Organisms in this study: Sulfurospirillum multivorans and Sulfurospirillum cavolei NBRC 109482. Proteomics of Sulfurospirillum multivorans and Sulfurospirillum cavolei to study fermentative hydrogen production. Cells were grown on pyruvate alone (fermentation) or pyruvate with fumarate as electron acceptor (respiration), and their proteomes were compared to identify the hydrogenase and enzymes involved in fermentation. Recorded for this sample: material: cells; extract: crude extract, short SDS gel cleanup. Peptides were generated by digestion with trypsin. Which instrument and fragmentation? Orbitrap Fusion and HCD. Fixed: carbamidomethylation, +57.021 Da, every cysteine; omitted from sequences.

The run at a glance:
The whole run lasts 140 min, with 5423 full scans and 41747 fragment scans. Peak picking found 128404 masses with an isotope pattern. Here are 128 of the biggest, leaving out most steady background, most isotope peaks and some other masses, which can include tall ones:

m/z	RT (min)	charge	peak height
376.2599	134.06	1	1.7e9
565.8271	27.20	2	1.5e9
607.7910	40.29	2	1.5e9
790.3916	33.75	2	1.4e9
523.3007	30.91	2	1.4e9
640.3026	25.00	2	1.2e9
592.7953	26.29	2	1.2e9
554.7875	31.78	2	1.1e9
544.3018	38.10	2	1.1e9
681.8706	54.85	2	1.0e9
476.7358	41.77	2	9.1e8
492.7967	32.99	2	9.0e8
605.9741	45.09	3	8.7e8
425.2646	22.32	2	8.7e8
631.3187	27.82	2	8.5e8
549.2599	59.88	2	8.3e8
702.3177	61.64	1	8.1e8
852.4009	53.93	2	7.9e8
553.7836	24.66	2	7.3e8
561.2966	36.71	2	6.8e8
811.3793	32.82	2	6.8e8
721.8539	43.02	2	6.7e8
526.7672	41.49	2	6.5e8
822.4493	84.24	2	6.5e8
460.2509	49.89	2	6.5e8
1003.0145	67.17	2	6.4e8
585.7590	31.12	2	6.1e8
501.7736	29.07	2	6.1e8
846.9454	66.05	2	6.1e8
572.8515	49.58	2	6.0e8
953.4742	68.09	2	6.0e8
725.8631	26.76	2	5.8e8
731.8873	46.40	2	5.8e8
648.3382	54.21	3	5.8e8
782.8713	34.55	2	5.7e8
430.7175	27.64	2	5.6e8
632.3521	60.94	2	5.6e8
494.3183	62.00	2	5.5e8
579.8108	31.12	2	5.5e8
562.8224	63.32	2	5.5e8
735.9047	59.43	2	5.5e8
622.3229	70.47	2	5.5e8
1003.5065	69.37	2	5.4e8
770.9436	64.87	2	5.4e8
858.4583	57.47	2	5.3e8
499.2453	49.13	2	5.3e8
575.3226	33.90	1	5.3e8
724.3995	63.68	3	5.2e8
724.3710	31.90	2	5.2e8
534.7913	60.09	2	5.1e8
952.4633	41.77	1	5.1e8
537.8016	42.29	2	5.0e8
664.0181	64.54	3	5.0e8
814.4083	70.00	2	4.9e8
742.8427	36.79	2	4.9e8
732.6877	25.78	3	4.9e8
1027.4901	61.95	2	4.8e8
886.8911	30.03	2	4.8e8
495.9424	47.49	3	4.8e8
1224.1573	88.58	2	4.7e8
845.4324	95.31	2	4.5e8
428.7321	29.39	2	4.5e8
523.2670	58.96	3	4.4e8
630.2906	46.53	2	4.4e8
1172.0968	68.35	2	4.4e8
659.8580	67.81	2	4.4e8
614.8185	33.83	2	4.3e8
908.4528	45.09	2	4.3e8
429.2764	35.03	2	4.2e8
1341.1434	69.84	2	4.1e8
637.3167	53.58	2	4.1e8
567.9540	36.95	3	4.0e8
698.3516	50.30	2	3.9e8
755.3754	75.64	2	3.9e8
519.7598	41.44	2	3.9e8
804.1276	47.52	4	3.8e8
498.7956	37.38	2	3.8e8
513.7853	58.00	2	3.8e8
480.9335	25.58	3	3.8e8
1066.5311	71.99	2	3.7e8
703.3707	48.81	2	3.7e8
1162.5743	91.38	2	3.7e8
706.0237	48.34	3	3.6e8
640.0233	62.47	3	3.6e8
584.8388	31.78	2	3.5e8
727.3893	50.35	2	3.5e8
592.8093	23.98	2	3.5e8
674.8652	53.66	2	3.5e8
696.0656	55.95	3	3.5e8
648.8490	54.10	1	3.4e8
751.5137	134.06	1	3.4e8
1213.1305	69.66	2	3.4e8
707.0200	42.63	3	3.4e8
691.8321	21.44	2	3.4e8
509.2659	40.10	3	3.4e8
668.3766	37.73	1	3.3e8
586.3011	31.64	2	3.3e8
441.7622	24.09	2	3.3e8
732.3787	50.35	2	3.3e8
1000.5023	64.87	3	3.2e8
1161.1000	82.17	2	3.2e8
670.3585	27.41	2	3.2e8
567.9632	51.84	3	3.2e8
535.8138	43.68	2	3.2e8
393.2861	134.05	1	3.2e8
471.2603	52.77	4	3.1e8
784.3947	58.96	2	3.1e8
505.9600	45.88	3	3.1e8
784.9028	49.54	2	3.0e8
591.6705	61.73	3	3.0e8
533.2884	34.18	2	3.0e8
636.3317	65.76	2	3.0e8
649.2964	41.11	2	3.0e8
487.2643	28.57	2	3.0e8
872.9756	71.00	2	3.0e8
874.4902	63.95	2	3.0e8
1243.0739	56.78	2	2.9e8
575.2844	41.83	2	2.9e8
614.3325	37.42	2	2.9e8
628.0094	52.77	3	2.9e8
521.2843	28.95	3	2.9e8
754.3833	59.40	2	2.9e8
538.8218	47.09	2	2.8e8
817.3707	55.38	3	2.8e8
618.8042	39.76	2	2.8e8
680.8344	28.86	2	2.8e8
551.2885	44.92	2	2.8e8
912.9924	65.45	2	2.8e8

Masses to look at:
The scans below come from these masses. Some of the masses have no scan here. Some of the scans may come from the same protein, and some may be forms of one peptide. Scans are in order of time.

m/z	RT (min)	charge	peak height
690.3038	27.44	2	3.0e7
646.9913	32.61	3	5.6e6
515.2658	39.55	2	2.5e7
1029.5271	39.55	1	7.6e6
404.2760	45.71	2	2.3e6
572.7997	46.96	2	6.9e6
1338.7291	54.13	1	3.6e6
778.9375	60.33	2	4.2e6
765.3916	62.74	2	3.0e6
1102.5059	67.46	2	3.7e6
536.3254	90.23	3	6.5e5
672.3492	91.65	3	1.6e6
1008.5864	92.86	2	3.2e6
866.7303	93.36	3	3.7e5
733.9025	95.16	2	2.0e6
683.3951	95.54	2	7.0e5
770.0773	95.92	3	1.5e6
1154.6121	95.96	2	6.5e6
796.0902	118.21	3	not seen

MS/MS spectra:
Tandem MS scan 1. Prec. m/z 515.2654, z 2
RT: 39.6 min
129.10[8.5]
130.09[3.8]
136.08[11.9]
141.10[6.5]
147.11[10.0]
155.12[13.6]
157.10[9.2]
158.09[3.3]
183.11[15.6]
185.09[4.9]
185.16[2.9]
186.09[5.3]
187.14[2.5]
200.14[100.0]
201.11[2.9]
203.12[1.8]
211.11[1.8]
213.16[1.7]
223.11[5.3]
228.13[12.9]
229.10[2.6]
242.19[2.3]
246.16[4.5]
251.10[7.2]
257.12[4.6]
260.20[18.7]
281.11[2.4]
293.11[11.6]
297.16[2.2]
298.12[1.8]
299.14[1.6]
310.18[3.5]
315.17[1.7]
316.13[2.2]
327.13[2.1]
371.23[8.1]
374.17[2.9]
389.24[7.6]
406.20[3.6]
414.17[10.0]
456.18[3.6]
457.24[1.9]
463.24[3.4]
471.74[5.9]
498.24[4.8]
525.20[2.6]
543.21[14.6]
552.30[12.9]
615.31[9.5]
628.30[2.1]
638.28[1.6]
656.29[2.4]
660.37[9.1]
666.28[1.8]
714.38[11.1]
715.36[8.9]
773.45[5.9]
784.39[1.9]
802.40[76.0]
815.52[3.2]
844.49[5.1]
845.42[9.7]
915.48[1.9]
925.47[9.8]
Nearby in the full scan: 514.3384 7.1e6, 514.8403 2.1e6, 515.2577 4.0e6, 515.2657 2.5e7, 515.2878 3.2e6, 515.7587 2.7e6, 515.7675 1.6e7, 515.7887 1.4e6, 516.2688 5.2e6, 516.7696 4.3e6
Peptide: NISYYELK [0.99]
From: ATP-dependent zinc metalloprotease FtsH (ftsH, A0AA86DYV8)
Annotation:
129.10 → y1-H2O
130.09 → y1-NH3
136.08 → imm. Y
147.11 → y1
200.14 → a2
211.11 → b2-NH3
223.11 → SY-CO internal
228.13 → b2
242.19 → y2-H2O
251.10 → SY internal
260.20 → y2
293.11 → YE internal
297.16 → b3-H2O
299.14 → YY-CO internal
315.17 → b3
327.13 → YY internal
371.23 → y3-H2O
389.24 → y3
406.20 → YEL internal
414.17 → SYY internal
456.18 → YYE internal
543.21 → SYYE internal
552.30 → y4
715.36 → y5
784.39 → y6-H2O
802.40 → y6
915.48 → y7
Probable co-eluting peptide: SPMVGTFYK/2 at m/z 515.26, with b2 185.09, y2 310.18, b3 316.13, y3 457.24, y5 615.31, y6 714.38, y7 845.42

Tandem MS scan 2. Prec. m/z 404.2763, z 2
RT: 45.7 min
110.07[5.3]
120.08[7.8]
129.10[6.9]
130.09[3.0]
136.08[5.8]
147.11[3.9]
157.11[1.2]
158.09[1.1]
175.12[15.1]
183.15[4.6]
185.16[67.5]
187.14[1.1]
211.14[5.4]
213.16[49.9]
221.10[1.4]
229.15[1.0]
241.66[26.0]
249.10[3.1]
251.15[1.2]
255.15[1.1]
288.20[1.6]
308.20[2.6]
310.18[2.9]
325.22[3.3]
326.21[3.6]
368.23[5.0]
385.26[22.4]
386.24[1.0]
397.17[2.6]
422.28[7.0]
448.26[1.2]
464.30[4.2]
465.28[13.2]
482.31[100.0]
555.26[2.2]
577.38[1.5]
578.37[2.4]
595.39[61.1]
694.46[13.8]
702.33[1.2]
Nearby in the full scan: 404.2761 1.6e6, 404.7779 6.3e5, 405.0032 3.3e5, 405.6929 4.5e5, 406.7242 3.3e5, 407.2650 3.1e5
Peptide: IVIPPLR [0.99]
From: Fis family transcriptional regulator (SMUL_0696, A0AA86DYT1)
Annotation:
157.11 → y1-H2O
158.09 → y1-NH3
175.12 → y1
183.15 → IP-CO internal
185.16 → a2
211.14 → IP internal
213.16 → b2
241.66 → y4(2+)
288.20 → y2
308.20 → IPP internal
368.23 → y3-NH3
385.26 → y3
464.30 → y4-H2O
465.28 → y4-NH3
482.31 → y4
578.37 → y5-NH3
595.39 → y5
694.46 → y6

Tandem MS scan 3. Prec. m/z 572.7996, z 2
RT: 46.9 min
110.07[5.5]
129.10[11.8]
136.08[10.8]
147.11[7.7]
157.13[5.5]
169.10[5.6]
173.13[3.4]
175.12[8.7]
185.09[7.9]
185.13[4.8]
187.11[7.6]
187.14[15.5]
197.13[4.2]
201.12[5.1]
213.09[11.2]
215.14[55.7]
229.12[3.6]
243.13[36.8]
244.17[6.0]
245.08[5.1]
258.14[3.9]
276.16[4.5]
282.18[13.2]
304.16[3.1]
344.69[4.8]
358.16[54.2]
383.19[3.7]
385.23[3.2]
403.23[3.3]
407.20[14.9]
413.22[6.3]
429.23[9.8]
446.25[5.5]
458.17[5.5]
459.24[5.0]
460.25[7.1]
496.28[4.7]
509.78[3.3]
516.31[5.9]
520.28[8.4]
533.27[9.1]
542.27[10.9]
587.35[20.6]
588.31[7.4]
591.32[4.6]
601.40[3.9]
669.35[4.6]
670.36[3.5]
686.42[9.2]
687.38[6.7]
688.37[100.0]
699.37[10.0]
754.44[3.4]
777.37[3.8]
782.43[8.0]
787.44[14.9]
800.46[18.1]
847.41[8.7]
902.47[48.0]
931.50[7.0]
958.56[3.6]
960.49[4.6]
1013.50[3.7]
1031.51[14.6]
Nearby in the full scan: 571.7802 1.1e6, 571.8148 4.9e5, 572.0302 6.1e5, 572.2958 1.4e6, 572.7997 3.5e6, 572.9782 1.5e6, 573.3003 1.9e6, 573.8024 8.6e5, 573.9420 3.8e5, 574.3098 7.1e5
Peptide: LEDVPALMEK [0.99]
From: Fis family transcriptional regulator (SMUL_0696, A0AA86DYT1)
Annotation:
129.10 → y1-H2O
147.11 → y1
169.10 → PA internal
197.13 → VP internal
215.14 → a2
243.13 → b2
245.08 → ED internal
258.14 → y2-H2O
276.16 → y2
282.18 → PAL internal
344.69 → y6(2+)
358.16 → b3
383.19 → DVPA internal
407.20 → y3
413.22 → PALM internal
520.28 → y4
542.27 → PALME internal
591.32 → y5
670.36 → y6-H2O
688.37 → y6
787.44 → y7
902.47 → y8
1013.50 → y9-H2O
1031.51 → y9
Probable co-eluting peptide: ALLCVGNELR/2 at m/z 572.81, with y1 175.12, b2 185.13, y5 588.31, y6 687.38, y7 847.41, y8 960.49

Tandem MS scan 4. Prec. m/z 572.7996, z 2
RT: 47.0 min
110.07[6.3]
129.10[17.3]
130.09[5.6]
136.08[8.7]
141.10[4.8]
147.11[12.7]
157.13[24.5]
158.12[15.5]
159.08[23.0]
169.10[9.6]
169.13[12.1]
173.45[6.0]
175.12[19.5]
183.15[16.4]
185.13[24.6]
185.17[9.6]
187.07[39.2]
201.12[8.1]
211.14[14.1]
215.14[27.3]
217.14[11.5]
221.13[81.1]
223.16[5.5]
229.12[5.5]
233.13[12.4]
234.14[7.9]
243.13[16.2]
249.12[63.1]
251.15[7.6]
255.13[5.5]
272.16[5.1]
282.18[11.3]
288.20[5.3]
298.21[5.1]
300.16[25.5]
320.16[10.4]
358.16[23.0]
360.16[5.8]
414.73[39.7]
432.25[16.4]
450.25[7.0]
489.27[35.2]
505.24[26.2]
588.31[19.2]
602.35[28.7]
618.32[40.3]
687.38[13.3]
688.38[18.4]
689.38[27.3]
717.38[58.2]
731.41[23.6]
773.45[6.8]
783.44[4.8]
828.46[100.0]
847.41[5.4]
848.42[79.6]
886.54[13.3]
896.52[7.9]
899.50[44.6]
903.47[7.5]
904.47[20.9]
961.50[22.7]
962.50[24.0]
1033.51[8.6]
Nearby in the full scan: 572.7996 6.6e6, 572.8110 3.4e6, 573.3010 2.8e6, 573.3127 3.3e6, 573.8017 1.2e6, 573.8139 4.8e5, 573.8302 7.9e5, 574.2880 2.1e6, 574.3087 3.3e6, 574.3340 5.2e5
The same precursor as scan 3 and at about the same time. Recurring here: that scan's b2, b3, y1 and y6.
Peptide: LEDVPALMEK [0.90]
From: Fis family transcriptional regulator (SMUL_0696, A0AA86DYT1)
Annotation:
129.10 → y1-H2O
130.09 → y1-NH3
147.11 → y1
215.14 → a2
243.13 → b2
358.16 → b3
688.38 → y6
Probable co-eluting peptide: ALLCVGNELR/2 at m/z 572.81, with y1 175.12, b2 185.13, y2 288.20, b3 298.21, y5 588.31, y6 687.38, y7 847.41

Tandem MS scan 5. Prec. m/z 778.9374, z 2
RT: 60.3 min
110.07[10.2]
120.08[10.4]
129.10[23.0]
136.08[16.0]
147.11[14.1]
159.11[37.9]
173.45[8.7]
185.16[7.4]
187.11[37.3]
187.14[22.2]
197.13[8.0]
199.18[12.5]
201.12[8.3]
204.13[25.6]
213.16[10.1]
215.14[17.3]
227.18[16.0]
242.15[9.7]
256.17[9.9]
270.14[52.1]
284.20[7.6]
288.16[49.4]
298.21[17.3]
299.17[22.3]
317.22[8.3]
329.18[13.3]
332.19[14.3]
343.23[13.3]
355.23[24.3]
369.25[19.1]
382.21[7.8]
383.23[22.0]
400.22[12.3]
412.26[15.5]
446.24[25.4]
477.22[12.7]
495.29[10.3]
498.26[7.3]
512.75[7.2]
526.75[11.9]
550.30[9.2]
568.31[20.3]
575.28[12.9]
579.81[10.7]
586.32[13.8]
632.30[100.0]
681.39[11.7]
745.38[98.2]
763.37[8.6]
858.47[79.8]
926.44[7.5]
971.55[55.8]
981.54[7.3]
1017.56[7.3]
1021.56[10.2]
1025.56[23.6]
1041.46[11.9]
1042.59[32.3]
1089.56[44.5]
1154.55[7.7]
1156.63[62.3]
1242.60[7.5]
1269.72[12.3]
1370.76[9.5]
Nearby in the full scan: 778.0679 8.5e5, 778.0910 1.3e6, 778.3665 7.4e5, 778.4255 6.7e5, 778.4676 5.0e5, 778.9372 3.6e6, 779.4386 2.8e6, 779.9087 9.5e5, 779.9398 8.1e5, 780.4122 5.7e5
Peptide: SVTINALILGENGAGK [0.99]
From: Fis family transcriptional regulator (SMUL_0696, A0AA86DYT1)
Annotation:
129.10 → y1-H2O
147.11 → y1
159.11 → a2
187.11 → b2
187.14 → TI-CO internal
197.13 → TI-H2O internal
199.18 → LI-CO internal
201.12 → VT internal
204.13 → y2
215.14 → TI internal
227.18 → LI internal
270.14 → b3-H2O
284.20 → ILG internal
288.16 → b3
298.21 → ALI internal
299.17 → INA internal
329.18 → TIN internal
332.19 → y4
383.23 → b4-H2O
400.22 → TINA internal
412.26 → INAL internal
446.24 → y5
498.26 → b5-NH3
568.31 → b6-H2O
575.28 → y6
586.32 → b6
632.30 → y7
681.39 → b7-H2O
745.38 → y8
858.47 → y9
971.55 → y10
1025.56 → y11-NH3
1042.59 → y11
1156.63 → y12
1269.72 → y13
1370.76 → y14

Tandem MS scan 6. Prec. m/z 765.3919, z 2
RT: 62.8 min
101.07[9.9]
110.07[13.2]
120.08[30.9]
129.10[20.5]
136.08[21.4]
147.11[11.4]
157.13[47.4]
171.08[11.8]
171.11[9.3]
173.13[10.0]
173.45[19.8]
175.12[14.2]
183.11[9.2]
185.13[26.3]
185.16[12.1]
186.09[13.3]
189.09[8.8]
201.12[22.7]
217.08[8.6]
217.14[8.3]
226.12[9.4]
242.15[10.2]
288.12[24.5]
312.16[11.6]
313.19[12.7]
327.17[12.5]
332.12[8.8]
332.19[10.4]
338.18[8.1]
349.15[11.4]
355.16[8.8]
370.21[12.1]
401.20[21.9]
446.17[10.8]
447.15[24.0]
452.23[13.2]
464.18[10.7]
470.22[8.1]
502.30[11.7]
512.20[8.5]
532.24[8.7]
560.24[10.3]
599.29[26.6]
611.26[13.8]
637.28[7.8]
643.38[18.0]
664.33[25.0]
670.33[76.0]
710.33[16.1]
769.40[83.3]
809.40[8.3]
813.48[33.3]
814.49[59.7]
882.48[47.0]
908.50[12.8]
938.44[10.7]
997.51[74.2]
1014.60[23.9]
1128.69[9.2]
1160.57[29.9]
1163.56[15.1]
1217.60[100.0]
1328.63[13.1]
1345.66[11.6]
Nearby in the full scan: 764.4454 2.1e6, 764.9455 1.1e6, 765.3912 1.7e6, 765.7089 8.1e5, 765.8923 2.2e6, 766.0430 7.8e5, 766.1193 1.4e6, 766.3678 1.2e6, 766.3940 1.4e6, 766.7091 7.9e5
Peptide: ALQGYDIVAFNYR [0.99]
From: Abhydrolase (SMUL_3169, A0AA86E0V3)
Annotation:
101.07 → imm. Q
120.08 → imm. F
136.08 → imm. Y
157.13 → a2
171.11 → VA internal
175.12 → y1
185.13 → b2
186.09 → QG internal
242.15 → LQ internal
313.19 → b3
338.18 → y2
349.15 → QGY internal
370.21 → b4
452.23 → y3
464.18 → QGYD internal
599.29 → y4
664.33 → y11-H2O(2+)
670.33 → y5
769.40 → y6
882.48 → y7
997.51 → y8
1160.57 → y9
1217.60 → y10
1328.63 → y11-NH3
1345.66 → y11
Probable co-eluting peptide: ISEAISIPTIGIGAGK/2 at m/z 763.94, with y1 147.11, b2 201.12, y4 332.19, b4 401.20, y6 502.30, y9 813.48

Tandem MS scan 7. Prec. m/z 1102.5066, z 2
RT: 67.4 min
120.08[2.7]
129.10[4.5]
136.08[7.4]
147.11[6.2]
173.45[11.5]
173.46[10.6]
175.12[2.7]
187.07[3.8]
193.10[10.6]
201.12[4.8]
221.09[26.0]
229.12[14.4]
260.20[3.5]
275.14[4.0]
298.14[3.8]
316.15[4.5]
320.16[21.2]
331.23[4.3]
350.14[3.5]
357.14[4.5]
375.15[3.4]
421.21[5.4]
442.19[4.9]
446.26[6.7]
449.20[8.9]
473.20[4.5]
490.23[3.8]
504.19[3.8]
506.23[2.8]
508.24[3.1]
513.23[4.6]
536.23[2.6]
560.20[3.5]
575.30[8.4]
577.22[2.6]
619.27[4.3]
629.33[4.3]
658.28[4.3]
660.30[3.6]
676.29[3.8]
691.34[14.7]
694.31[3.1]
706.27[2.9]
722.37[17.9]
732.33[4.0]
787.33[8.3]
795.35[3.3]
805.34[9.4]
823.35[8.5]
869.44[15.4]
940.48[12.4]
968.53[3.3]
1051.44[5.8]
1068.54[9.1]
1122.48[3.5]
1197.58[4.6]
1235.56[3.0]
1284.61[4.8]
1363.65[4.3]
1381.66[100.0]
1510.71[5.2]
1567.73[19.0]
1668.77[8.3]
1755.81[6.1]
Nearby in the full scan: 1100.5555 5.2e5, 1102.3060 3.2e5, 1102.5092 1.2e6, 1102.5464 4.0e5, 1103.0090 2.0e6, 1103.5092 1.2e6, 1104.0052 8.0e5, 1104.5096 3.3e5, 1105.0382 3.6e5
Peptide: GYVESTGEPSEQAFFEDALK [0.99]
From: Abhydrolase (SMUL_3169, A0AA86E0V3)
Annotation:
120.08 → imm. F
129.10 → y1-H2O
136.08 → imm. Y
147.11 → y1
187.07 → GE internal
193.10 → a2
201.12 → VE-CO internal
221.09 → b2
229.12 → VE internal
260.20 → y2
298.14 → VES-H2O internal
316.15 → VES internal
320.16 → b3
331.23 → y3
375.15 → ESTG internal
421.21 → a4
442.19 → PSEQ internal
446.26 → y4
449.20 → b4
508.24 → a5
513.23 → PSEQA internal
536.23 → b5
575.30 → y5
619.27 → b6-H2O
660.30 → PSEQAF internal
676.29 → b7-H2O
691.34 → y12(2+)
694.31 → b7
722.37 → y6
795.35 → a8
805.34 → b8-H2O
823.35 → b8
869.44 → y7
940.48 → y8
1068.54 → y9
1197.58 → y10
1284.61 → y11
1363.65 → y12-H2O
1381.66 → y12
1510.71 → y13
1567.73 → y14
1668.77 → y15
1755.81 → y16

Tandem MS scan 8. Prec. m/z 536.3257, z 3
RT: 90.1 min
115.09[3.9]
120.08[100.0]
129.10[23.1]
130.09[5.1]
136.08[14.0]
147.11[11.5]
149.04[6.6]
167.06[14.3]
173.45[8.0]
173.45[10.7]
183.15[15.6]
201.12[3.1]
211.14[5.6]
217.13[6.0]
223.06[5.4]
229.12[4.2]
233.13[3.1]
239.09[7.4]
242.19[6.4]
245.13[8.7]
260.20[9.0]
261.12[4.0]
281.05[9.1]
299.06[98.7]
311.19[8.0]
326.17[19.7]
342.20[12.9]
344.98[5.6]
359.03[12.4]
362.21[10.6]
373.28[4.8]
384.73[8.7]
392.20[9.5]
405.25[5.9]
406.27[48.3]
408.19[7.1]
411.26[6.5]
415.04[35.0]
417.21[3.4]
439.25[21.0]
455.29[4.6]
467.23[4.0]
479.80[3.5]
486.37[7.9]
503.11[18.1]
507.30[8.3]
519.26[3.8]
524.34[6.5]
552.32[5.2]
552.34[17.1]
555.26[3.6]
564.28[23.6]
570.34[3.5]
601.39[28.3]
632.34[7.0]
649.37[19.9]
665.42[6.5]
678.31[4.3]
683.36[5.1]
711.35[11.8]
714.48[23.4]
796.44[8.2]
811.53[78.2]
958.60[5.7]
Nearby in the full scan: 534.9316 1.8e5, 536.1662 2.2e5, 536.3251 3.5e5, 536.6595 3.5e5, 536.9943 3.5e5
Peptide: LKYPFFPIDLLLK [0.99]
From: Abhydrolase (SMUL_3169, A0AA86E0V3)
Annotation:
120.08 → imm. F
129.10 → y1-H2O
130.09 → y1-NH3
136.08 → imm. Y
147.11 → y1
183.15 → PI-CO internal
201.12 → ID-CO internal
211.14 → PI internal
217.13 → PF-CO internal
229.12 → ID internal
233.13 → YP-CO internal
242.19 → b2
245.13 → PF internal
260.20 → y2
261.12 → YP internal
326.17 → PID internal
342.20 → IDL internal
373.28 → y3
392.20 → PFF internal
405.25 → b3
406.27 → y7(2+)
408.19 → YPF internal
439.25 → PIDL internal
455.29 → IDLL internal
479.80 → y8(2+)
486.37 → y4
552.34 → PIDLL internal
555.26 → YPFF internal
601.39 → y5
632.34 → b5-NH3
649.37 → b5
665.42 → PIDLLL internal
714.48 → y6
796.44 → b6
811.53 → y7
958.60 → y8

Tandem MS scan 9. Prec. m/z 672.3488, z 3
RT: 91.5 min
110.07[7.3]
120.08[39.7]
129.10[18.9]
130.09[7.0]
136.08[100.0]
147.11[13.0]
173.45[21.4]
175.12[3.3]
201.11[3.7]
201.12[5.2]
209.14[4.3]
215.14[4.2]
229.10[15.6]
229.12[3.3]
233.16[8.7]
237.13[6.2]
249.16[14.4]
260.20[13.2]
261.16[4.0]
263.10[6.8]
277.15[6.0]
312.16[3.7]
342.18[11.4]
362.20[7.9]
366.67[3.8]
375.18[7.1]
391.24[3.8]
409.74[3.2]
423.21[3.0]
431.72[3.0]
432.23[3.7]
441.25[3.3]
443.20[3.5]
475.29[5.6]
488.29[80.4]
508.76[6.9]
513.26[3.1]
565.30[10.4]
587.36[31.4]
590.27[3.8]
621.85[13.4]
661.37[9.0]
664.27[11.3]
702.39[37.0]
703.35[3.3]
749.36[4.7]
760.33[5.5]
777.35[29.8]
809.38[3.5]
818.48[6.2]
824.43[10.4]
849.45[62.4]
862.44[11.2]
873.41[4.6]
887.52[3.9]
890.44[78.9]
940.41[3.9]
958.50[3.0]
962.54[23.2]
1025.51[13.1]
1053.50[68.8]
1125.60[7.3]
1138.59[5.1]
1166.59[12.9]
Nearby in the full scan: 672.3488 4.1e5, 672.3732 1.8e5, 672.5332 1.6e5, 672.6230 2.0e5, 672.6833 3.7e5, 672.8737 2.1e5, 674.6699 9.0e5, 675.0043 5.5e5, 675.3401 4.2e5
Peptide: NDYRDLLYLFDVPMIK [0.99]
From: Fis family transcriptional regulator (SMUL_0696, A0AA86DYT1)
Annotation:
120.08 → imm. F
129.10 → y1-H2O
130.09 → y1-NH3
136.08 → imm. Y
147.11 → y1
201.11 → PM-CO internal
201.12 → DL-CO internal
229.10 → PM internal
229.12 → DL internal
233.16 → LF-CO internal
249.16 → LY-CO internal
260.20 → y2
261.16 → LF internal
263.10 → FD internal
277.15 → LY internal
312.16 → DVP internal
342.18 → PMI internal
391.24 → y3
441.25 → VPMI internal
443.20 → DVPM internal
488.29 → y4
587.36 → y5
664.27 → b5
702.39 → y6
749.36 → a6
760.33 → b6-NH3
777.35 → b6
849.45 → y7
862.44 → a7
873.41 → b7-NH3
890.44 → b7
962.54 → y8
1025.51 → a8
1053.50 → b8
1125.60 → y9
1138.59 → a9
1166.59 → b9

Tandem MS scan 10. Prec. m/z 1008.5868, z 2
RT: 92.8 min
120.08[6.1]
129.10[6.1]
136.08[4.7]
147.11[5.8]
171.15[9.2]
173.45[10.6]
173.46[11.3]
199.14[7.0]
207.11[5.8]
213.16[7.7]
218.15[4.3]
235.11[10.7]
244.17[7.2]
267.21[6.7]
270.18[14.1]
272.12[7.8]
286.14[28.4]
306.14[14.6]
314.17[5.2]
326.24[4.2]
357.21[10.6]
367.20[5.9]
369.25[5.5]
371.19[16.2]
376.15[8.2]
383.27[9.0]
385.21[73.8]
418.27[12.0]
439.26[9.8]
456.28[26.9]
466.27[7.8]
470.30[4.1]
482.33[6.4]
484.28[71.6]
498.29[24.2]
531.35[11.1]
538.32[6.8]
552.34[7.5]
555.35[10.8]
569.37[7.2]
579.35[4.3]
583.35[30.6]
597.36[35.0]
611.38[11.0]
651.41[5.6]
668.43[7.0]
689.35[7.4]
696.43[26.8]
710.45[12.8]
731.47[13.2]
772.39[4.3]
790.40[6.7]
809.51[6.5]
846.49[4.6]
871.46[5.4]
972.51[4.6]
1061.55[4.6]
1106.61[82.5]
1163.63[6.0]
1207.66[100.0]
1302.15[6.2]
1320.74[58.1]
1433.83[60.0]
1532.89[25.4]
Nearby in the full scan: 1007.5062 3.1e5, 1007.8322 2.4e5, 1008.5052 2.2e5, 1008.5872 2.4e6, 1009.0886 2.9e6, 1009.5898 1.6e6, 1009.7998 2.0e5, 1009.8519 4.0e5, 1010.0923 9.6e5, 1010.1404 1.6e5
Peptide: VVDGLVLITPYDSILSLAK [0.99]
From: Abhydrolase (SMUL_3169, A0AA86E0V3)
Annotation:
129.10 → y1-H2O
136.08 → imm. Y
147.11 → y1
171.15 → a2
199.14 → b2
213.16 → LV internal
218.15 → y2
270.18 → GLV internal
272.12 → VDG internal
286.14 → DGL internal
314.17 → b3
326.24 → LVL internal
371.19 → b4
376.15 → PYD internal
383.27 → GLVL internal
385.21 → VDGL internal
418.27 → y4
456.28 → a5
466.27 → b5-H2O
484.28 → b5
531.35 → y5
555.35 → a6
583.35 → b6
668.43 → a7
689.35 → PYDSIL internal
696.43 → b7
731.47 → y7
809.51 → b8
846.49 → y8
1106.61 → y10
1207.66 → y11
1320.74 → y12
1433.83 → y13
1532.89 → y14

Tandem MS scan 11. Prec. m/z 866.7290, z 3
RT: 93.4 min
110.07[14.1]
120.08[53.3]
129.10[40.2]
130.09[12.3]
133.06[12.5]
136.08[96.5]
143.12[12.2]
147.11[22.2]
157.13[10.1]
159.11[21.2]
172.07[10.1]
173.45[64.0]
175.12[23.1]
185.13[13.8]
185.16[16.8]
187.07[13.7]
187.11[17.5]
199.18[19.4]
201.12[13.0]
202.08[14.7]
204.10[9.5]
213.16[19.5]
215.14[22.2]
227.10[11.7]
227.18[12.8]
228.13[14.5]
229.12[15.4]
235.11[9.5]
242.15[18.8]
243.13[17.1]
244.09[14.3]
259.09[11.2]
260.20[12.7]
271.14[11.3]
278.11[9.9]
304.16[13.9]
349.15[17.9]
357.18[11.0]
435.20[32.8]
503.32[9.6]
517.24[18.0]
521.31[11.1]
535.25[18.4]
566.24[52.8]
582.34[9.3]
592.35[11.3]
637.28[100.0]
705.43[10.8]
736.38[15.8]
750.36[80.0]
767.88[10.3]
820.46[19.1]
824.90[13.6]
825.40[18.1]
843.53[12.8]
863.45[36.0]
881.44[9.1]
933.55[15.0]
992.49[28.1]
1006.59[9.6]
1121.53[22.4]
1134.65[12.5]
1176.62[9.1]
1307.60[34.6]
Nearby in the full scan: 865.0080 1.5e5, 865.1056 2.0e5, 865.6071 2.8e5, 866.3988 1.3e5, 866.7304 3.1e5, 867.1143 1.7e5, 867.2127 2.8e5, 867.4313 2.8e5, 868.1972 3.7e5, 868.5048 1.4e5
Peptide: SVYNAYLMNSFGEEEILAMMER picked at isotope +1 [0.95]
From: Fis family transcriptional regulator (SMUL_0696, A0AA86DYT1)
Annotation:
120.08 → imm. F
136.08 → imm. Y
157.13 → LA-CO internal
159.11 → a2
175.12 → y1
185.13 → LA internal
187.07 → GE internal
187.11 → b2
199.18 → IL-CO internal
202.08 → NS internal
215.14 → EI-CO internal
227.18 → IL internal
235.11 → AY internal
243.13 → EI internal
259.09 → EE internal
278.11 → YN internal
304.16 → y2
349.15 → YNA internal
435.20 → y3
517.24 → b5-H2O
535.25 → b5
566.24 → y4
637.28 → y5
750.36 → y6
863.45 → y7
992.49 → y8
1121.53 → y9
1307.60 → y11

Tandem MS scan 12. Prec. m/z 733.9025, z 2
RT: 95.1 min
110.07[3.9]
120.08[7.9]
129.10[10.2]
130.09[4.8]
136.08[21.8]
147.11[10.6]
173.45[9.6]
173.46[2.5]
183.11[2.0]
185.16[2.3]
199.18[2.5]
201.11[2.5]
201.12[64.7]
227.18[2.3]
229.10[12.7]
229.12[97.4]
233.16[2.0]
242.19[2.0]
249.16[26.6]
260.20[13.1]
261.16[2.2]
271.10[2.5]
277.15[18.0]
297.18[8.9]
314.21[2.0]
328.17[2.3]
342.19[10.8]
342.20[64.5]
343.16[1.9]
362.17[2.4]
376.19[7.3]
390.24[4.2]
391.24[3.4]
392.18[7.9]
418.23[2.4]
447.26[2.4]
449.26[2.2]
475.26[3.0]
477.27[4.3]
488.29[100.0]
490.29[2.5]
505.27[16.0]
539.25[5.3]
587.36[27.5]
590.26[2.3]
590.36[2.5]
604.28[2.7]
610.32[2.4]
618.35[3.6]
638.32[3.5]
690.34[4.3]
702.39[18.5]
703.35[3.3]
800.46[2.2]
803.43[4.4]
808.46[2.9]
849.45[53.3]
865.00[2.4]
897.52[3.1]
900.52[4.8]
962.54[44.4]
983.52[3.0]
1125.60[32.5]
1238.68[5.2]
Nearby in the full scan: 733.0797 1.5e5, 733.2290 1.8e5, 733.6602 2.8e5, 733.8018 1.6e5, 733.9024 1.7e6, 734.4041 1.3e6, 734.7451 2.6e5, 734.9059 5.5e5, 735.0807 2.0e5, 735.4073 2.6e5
Compared with scan 9, this peptide measures about 548.23 Da lighter. Recurring here: scan 9's y2, y3, y4, y5, y6, y7, y8 and y9. Shifted by that mass: scan 9's b6 to 229.12 (b2 here), b7 to 342.20 (b3 here), b8 to 505.27 (b4 here), b9 to 618.35 (b5 here).
Peptide: DLLYLFDVPMIK [0.99]
From: Fis family transcriptional regulator (SMUL_0696, A0AA86DYT1)
Annotation:
120.08 → imm. F
129.10 → y1-H2O
130.09 → y1-NH3
136.08 → imm. Y
147.11 → y1
199.18 → LL-CO internal
201.11 → PM-CO internal
201.12 → a2
227.18 → LL internal
229.10 → PM internal
229.12 → b2
233.16 → LF-CO internal
242.19 → y2-H2O
249.16 → LY-CO internal
260.20 → y2
261.16 → LF internal
277.15 → LY internal
314.21 → a3
328.17 → VPM internal
342.19 → PMI internal
342.20 → b3
362.17 → FDV internal
376.19 → LFD internal
390.24 → LLY internal
391.24 → y3
475.26 → LFDV internal
477.27 → a4
488.29 → y4
505.27 → b4
539.25 → YLFD internal
587.36 → y5
590.36 → a5
618.35 → b5
702.39 → y6
849.45 → y7
962.54 → y8
1125.60 → y9
1238.68 → y10

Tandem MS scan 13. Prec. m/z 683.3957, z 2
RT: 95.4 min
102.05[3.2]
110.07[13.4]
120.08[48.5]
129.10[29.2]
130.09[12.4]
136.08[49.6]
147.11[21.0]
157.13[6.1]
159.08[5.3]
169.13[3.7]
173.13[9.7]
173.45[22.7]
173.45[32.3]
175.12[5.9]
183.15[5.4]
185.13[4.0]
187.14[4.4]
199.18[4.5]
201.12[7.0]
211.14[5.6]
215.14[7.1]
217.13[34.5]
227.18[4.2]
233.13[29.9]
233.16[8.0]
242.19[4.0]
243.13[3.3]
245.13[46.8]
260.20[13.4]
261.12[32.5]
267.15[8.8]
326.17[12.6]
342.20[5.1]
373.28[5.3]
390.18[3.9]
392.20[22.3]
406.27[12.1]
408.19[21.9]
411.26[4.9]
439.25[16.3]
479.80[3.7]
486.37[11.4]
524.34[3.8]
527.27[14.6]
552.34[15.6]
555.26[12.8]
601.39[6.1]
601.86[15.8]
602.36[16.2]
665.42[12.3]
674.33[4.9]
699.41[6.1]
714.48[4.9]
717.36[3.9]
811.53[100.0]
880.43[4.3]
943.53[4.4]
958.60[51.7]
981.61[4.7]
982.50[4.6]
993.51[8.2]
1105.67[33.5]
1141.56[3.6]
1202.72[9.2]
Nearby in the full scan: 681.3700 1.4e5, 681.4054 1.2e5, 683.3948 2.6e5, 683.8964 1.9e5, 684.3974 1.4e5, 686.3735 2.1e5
Compared with scan 8, the neutral mass is about 241.18 Da lighter. Recurring here: that scan's y3, y4, y5, y6, y7, y7(2+), y8 and y8(2+). Shifted by that mass: that scan's b5 to 408.19 (b3 here), b6 to 555.26 (b4 here).
Peptide: YPFFPIDLLLK [0.99]
From: Abhydrolase (SMUL_3169, A0AA86E0V3)
Annotation:
120.08 → imm. F
129.10 → y1-H2O
130.09 → y1-NH3
136.08 → imm. Y
147.11 → y1
183.15 → PI-CO internal
199.18 → LL-CO internal
211.14 → PI internal
217.13 → PF-CO internal
227.18 → LL internal
233.13 → a2
242.19 → y2-H2O
245.13 → PF internal
260.20 → y2
261.12 → b2
326.17 → PID internal
342.20 → IDL internal
373.28 → y3
390.18 → b3-H2O
392.20 → PFF internal
406.27 → y7(2+)
408.19 → b3
439.25 → PIDL internal
479.80 → y8(2+)
486.37 → y4
527.27 → a4
552.34 → PIDLL internal
555.26 → b4
601.39 → y5
601.86 → y10(2+)
602.36 → y10(2+) 13C
665.42 → PIDLLL internal
714.48 → y6
717.36 → PFFPID internal
811.53 → y7
880.43 → b7
958.60 → y8
993.51 → b8
1105.67 → y9
1202.72 → y10

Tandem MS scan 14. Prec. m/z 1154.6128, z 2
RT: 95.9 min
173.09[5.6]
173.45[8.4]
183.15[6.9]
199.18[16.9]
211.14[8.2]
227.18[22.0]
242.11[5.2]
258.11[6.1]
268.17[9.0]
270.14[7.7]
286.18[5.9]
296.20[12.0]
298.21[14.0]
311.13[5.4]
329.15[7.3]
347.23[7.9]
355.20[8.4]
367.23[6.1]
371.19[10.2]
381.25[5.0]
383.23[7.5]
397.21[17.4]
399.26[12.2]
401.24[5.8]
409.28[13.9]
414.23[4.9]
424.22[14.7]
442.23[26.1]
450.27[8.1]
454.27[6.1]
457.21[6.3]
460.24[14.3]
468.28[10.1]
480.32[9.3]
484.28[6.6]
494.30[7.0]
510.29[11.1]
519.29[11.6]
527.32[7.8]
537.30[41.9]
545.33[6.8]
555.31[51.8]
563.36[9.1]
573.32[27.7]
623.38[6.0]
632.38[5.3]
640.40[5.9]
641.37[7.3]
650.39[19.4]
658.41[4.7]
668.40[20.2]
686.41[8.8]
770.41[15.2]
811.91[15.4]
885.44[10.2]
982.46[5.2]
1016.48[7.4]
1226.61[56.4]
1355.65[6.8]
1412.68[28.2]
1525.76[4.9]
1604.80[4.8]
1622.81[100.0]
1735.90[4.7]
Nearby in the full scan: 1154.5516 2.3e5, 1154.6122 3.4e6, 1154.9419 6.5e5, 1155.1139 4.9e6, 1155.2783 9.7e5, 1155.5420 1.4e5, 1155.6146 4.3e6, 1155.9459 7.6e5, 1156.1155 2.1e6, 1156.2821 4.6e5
Peptide: IIATSSLPIGEPLMDEFFSLK [0.99]
From: Fis family transcriptional regulator (SMUL_0696, A0AA86DYT1)
Annotation:
173.09 → AT internal
183.15 → LP-CO internal
199.18 → a2
211.14 → LP internal
227.18 → b2
268.17 → PIG internal
286.18 → IAT internal
298.21 → b3
347.23 → y3
381.25 → b4-H2O
397.21 → PIGE internal
399.26 → b4
457.21 → PLMD internal
468.28 → b5-H2O
494.30 → y4
545.33 → a6
555.31 → b6-H2O
573.32 → b6
641.37 → y5
658.41 → a7
668.40 → b7-H2O
686.41 → b7
770.41 → y6
811.91 → y14(2+)
885.44 → y7
1016.48 → y8
1226.61 → y10
1355.65 → y11
1412.68 → y12
1525.76 → y13
1604.80 → y14-H2O
1622.81 → y14
1735.90 → y15

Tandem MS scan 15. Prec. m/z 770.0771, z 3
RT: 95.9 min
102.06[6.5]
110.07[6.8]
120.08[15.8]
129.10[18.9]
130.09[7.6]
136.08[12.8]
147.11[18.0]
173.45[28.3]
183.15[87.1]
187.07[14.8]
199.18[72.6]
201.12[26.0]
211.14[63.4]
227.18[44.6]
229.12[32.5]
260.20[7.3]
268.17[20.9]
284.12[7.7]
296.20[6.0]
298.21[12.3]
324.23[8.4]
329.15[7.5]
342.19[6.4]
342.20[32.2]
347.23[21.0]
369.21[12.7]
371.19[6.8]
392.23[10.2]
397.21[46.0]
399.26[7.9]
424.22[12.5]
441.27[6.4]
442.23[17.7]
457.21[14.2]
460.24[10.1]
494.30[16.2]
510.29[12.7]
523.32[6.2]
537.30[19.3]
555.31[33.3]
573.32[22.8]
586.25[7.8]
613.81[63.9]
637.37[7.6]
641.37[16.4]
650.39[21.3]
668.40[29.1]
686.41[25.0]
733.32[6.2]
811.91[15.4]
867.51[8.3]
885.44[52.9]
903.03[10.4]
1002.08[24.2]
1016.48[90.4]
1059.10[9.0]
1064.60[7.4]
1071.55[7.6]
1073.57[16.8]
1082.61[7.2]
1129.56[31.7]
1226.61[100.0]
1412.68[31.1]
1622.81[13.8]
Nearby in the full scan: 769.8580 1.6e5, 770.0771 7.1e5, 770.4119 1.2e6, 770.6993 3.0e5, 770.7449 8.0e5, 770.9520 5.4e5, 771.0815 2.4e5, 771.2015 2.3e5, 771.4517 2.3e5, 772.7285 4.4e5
The same neutral mass as scan 14, in a different charge state and at about the same time. Shared peaks include scan 14's y4, y5, y7, y8, y10, y12, y14 and y14(2+).
Peptide: IIATSSLPIGEPLMDEFFSLK [0.99]
From: Fis family transcriptional regulator (SMUL_0696, A0AA86DYT1)
Annotation:
102.06 → imm. E
120.08 → imm. F
129.10 → y1-H2O
130.09 → y1-NH3
147.11 → y1
183.15 → LP-CO internal
187.07 → GE internal
199.18 → a2
201.12 → SL internal
211.14 → LP internal
227.18 → b2
260.20 → y2
268.17 → PIG internal
284.12 → GEP internal
298.21 → b3
324.23 → LPI internal
342.19 → PLM internal
347.23 → y3
397.21 → PIGE internal
399.26 → b4
457.21 → PLMD internal
494.30 → y4
555.31 → b6-H2O
573.32 → b6
586.25 → PLMDE internal
613.81 → y10(2+)
641.37 → y5
668.40 → b7-H2O
686.41 → b7
733.32 → PLMDEF internal
811.91 → y14(2+)
885.44 → y7
1016.48 → y8
1064.60 → b11-H2O
1082.61 → b11
1129.56 → y9
1226.61 → y10
1412.68 → y12
1622.81 → y14

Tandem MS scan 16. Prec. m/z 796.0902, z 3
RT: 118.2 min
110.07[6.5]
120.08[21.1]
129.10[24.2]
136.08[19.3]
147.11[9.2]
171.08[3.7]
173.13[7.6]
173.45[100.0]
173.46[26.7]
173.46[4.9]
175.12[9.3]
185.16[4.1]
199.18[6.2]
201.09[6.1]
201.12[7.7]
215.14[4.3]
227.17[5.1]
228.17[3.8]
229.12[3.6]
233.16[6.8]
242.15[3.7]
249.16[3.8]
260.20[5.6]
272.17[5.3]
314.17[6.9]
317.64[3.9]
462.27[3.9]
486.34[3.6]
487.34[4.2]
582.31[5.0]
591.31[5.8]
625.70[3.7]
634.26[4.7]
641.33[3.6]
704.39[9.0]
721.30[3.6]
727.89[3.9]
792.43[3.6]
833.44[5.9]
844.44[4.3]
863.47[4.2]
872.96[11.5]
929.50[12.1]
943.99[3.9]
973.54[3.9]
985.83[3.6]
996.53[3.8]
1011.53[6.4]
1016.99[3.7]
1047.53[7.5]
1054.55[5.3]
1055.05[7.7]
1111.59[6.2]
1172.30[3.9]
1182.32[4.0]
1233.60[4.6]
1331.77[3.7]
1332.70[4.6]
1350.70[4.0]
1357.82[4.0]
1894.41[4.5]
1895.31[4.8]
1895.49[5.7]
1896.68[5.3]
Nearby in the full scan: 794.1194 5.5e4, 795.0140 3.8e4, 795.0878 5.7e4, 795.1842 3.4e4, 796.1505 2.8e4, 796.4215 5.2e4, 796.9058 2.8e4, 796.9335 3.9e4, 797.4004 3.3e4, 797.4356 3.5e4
Peptide: none found

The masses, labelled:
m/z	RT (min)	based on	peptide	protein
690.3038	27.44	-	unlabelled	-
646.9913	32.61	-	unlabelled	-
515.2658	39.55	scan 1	NISYYELK	ftsH
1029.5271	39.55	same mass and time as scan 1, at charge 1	NISYYELK	ftsH
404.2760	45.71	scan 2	IVIPPLR	Fis family transcriptional regulator (A0AA86DYT1)
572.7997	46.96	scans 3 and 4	LEDVPALMEK	Fis family transcriptional regulator (A0AA86DYT1)
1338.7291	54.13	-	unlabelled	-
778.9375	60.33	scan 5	SVTINALILGENGAGK	Fis family transcriptional regulator (A0AA86DYT1)
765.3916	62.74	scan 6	ALQGYDIVAFNYR	Abhydrolase (A0AA86E0V3)
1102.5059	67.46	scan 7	GYVESTGEPSEQAFFEDALK	Abhydrolase (A0AA86E0V3)
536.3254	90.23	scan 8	LKYPFFPIDLLLK	Abhydrolase (A0AA86E0V3)
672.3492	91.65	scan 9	NDYRDLLYLFDVPMIK	Fis family transcriptional regulator (A0AA86DYT1)
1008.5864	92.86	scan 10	VVDGLVLITPYDSILSLAK	Abhydrolase (A0AA86E0V3)
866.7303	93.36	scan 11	SVYNAYLMNSFGEEEILAMMER picked at isotope +1	Fis family transcriptional regulator (A0AA86DYT1)
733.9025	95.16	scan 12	DLLYLFDVPMIK	Fis family transcriptional regulator (A0AA86DYT1)
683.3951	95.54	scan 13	YPFFPIDLLLK	Abhydrolase (A0AA86E0V3)
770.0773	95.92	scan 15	IIATSSLPIGEPLMDEFFSLK	Fis family transcriptional regulator (A0AA86DYT1)
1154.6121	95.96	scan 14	IIATSSLPIGEPLMDEFFSLK	Fis family transcriptional regulator (A0AA86DYT1)
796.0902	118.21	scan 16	unlabelled	-

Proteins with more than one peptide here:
- Scans 2, 3, 4, 5, 9, 11, 12, 14 and 15: 7 peptides of Fis family transcriptional regulator (SMUL_0696, A0AA86DYT1). These scans cover residues 12-27, 83-110, 113-122, 158-179 and 189-204 of its 241 residues.
- Scans 6, 7, 8, 10 and 13: 5 peptides of Abhydrolase (SMUL_3169, A0AA86E0V3). These scans cover residues 91-123 and 154-185 of its 260 residues.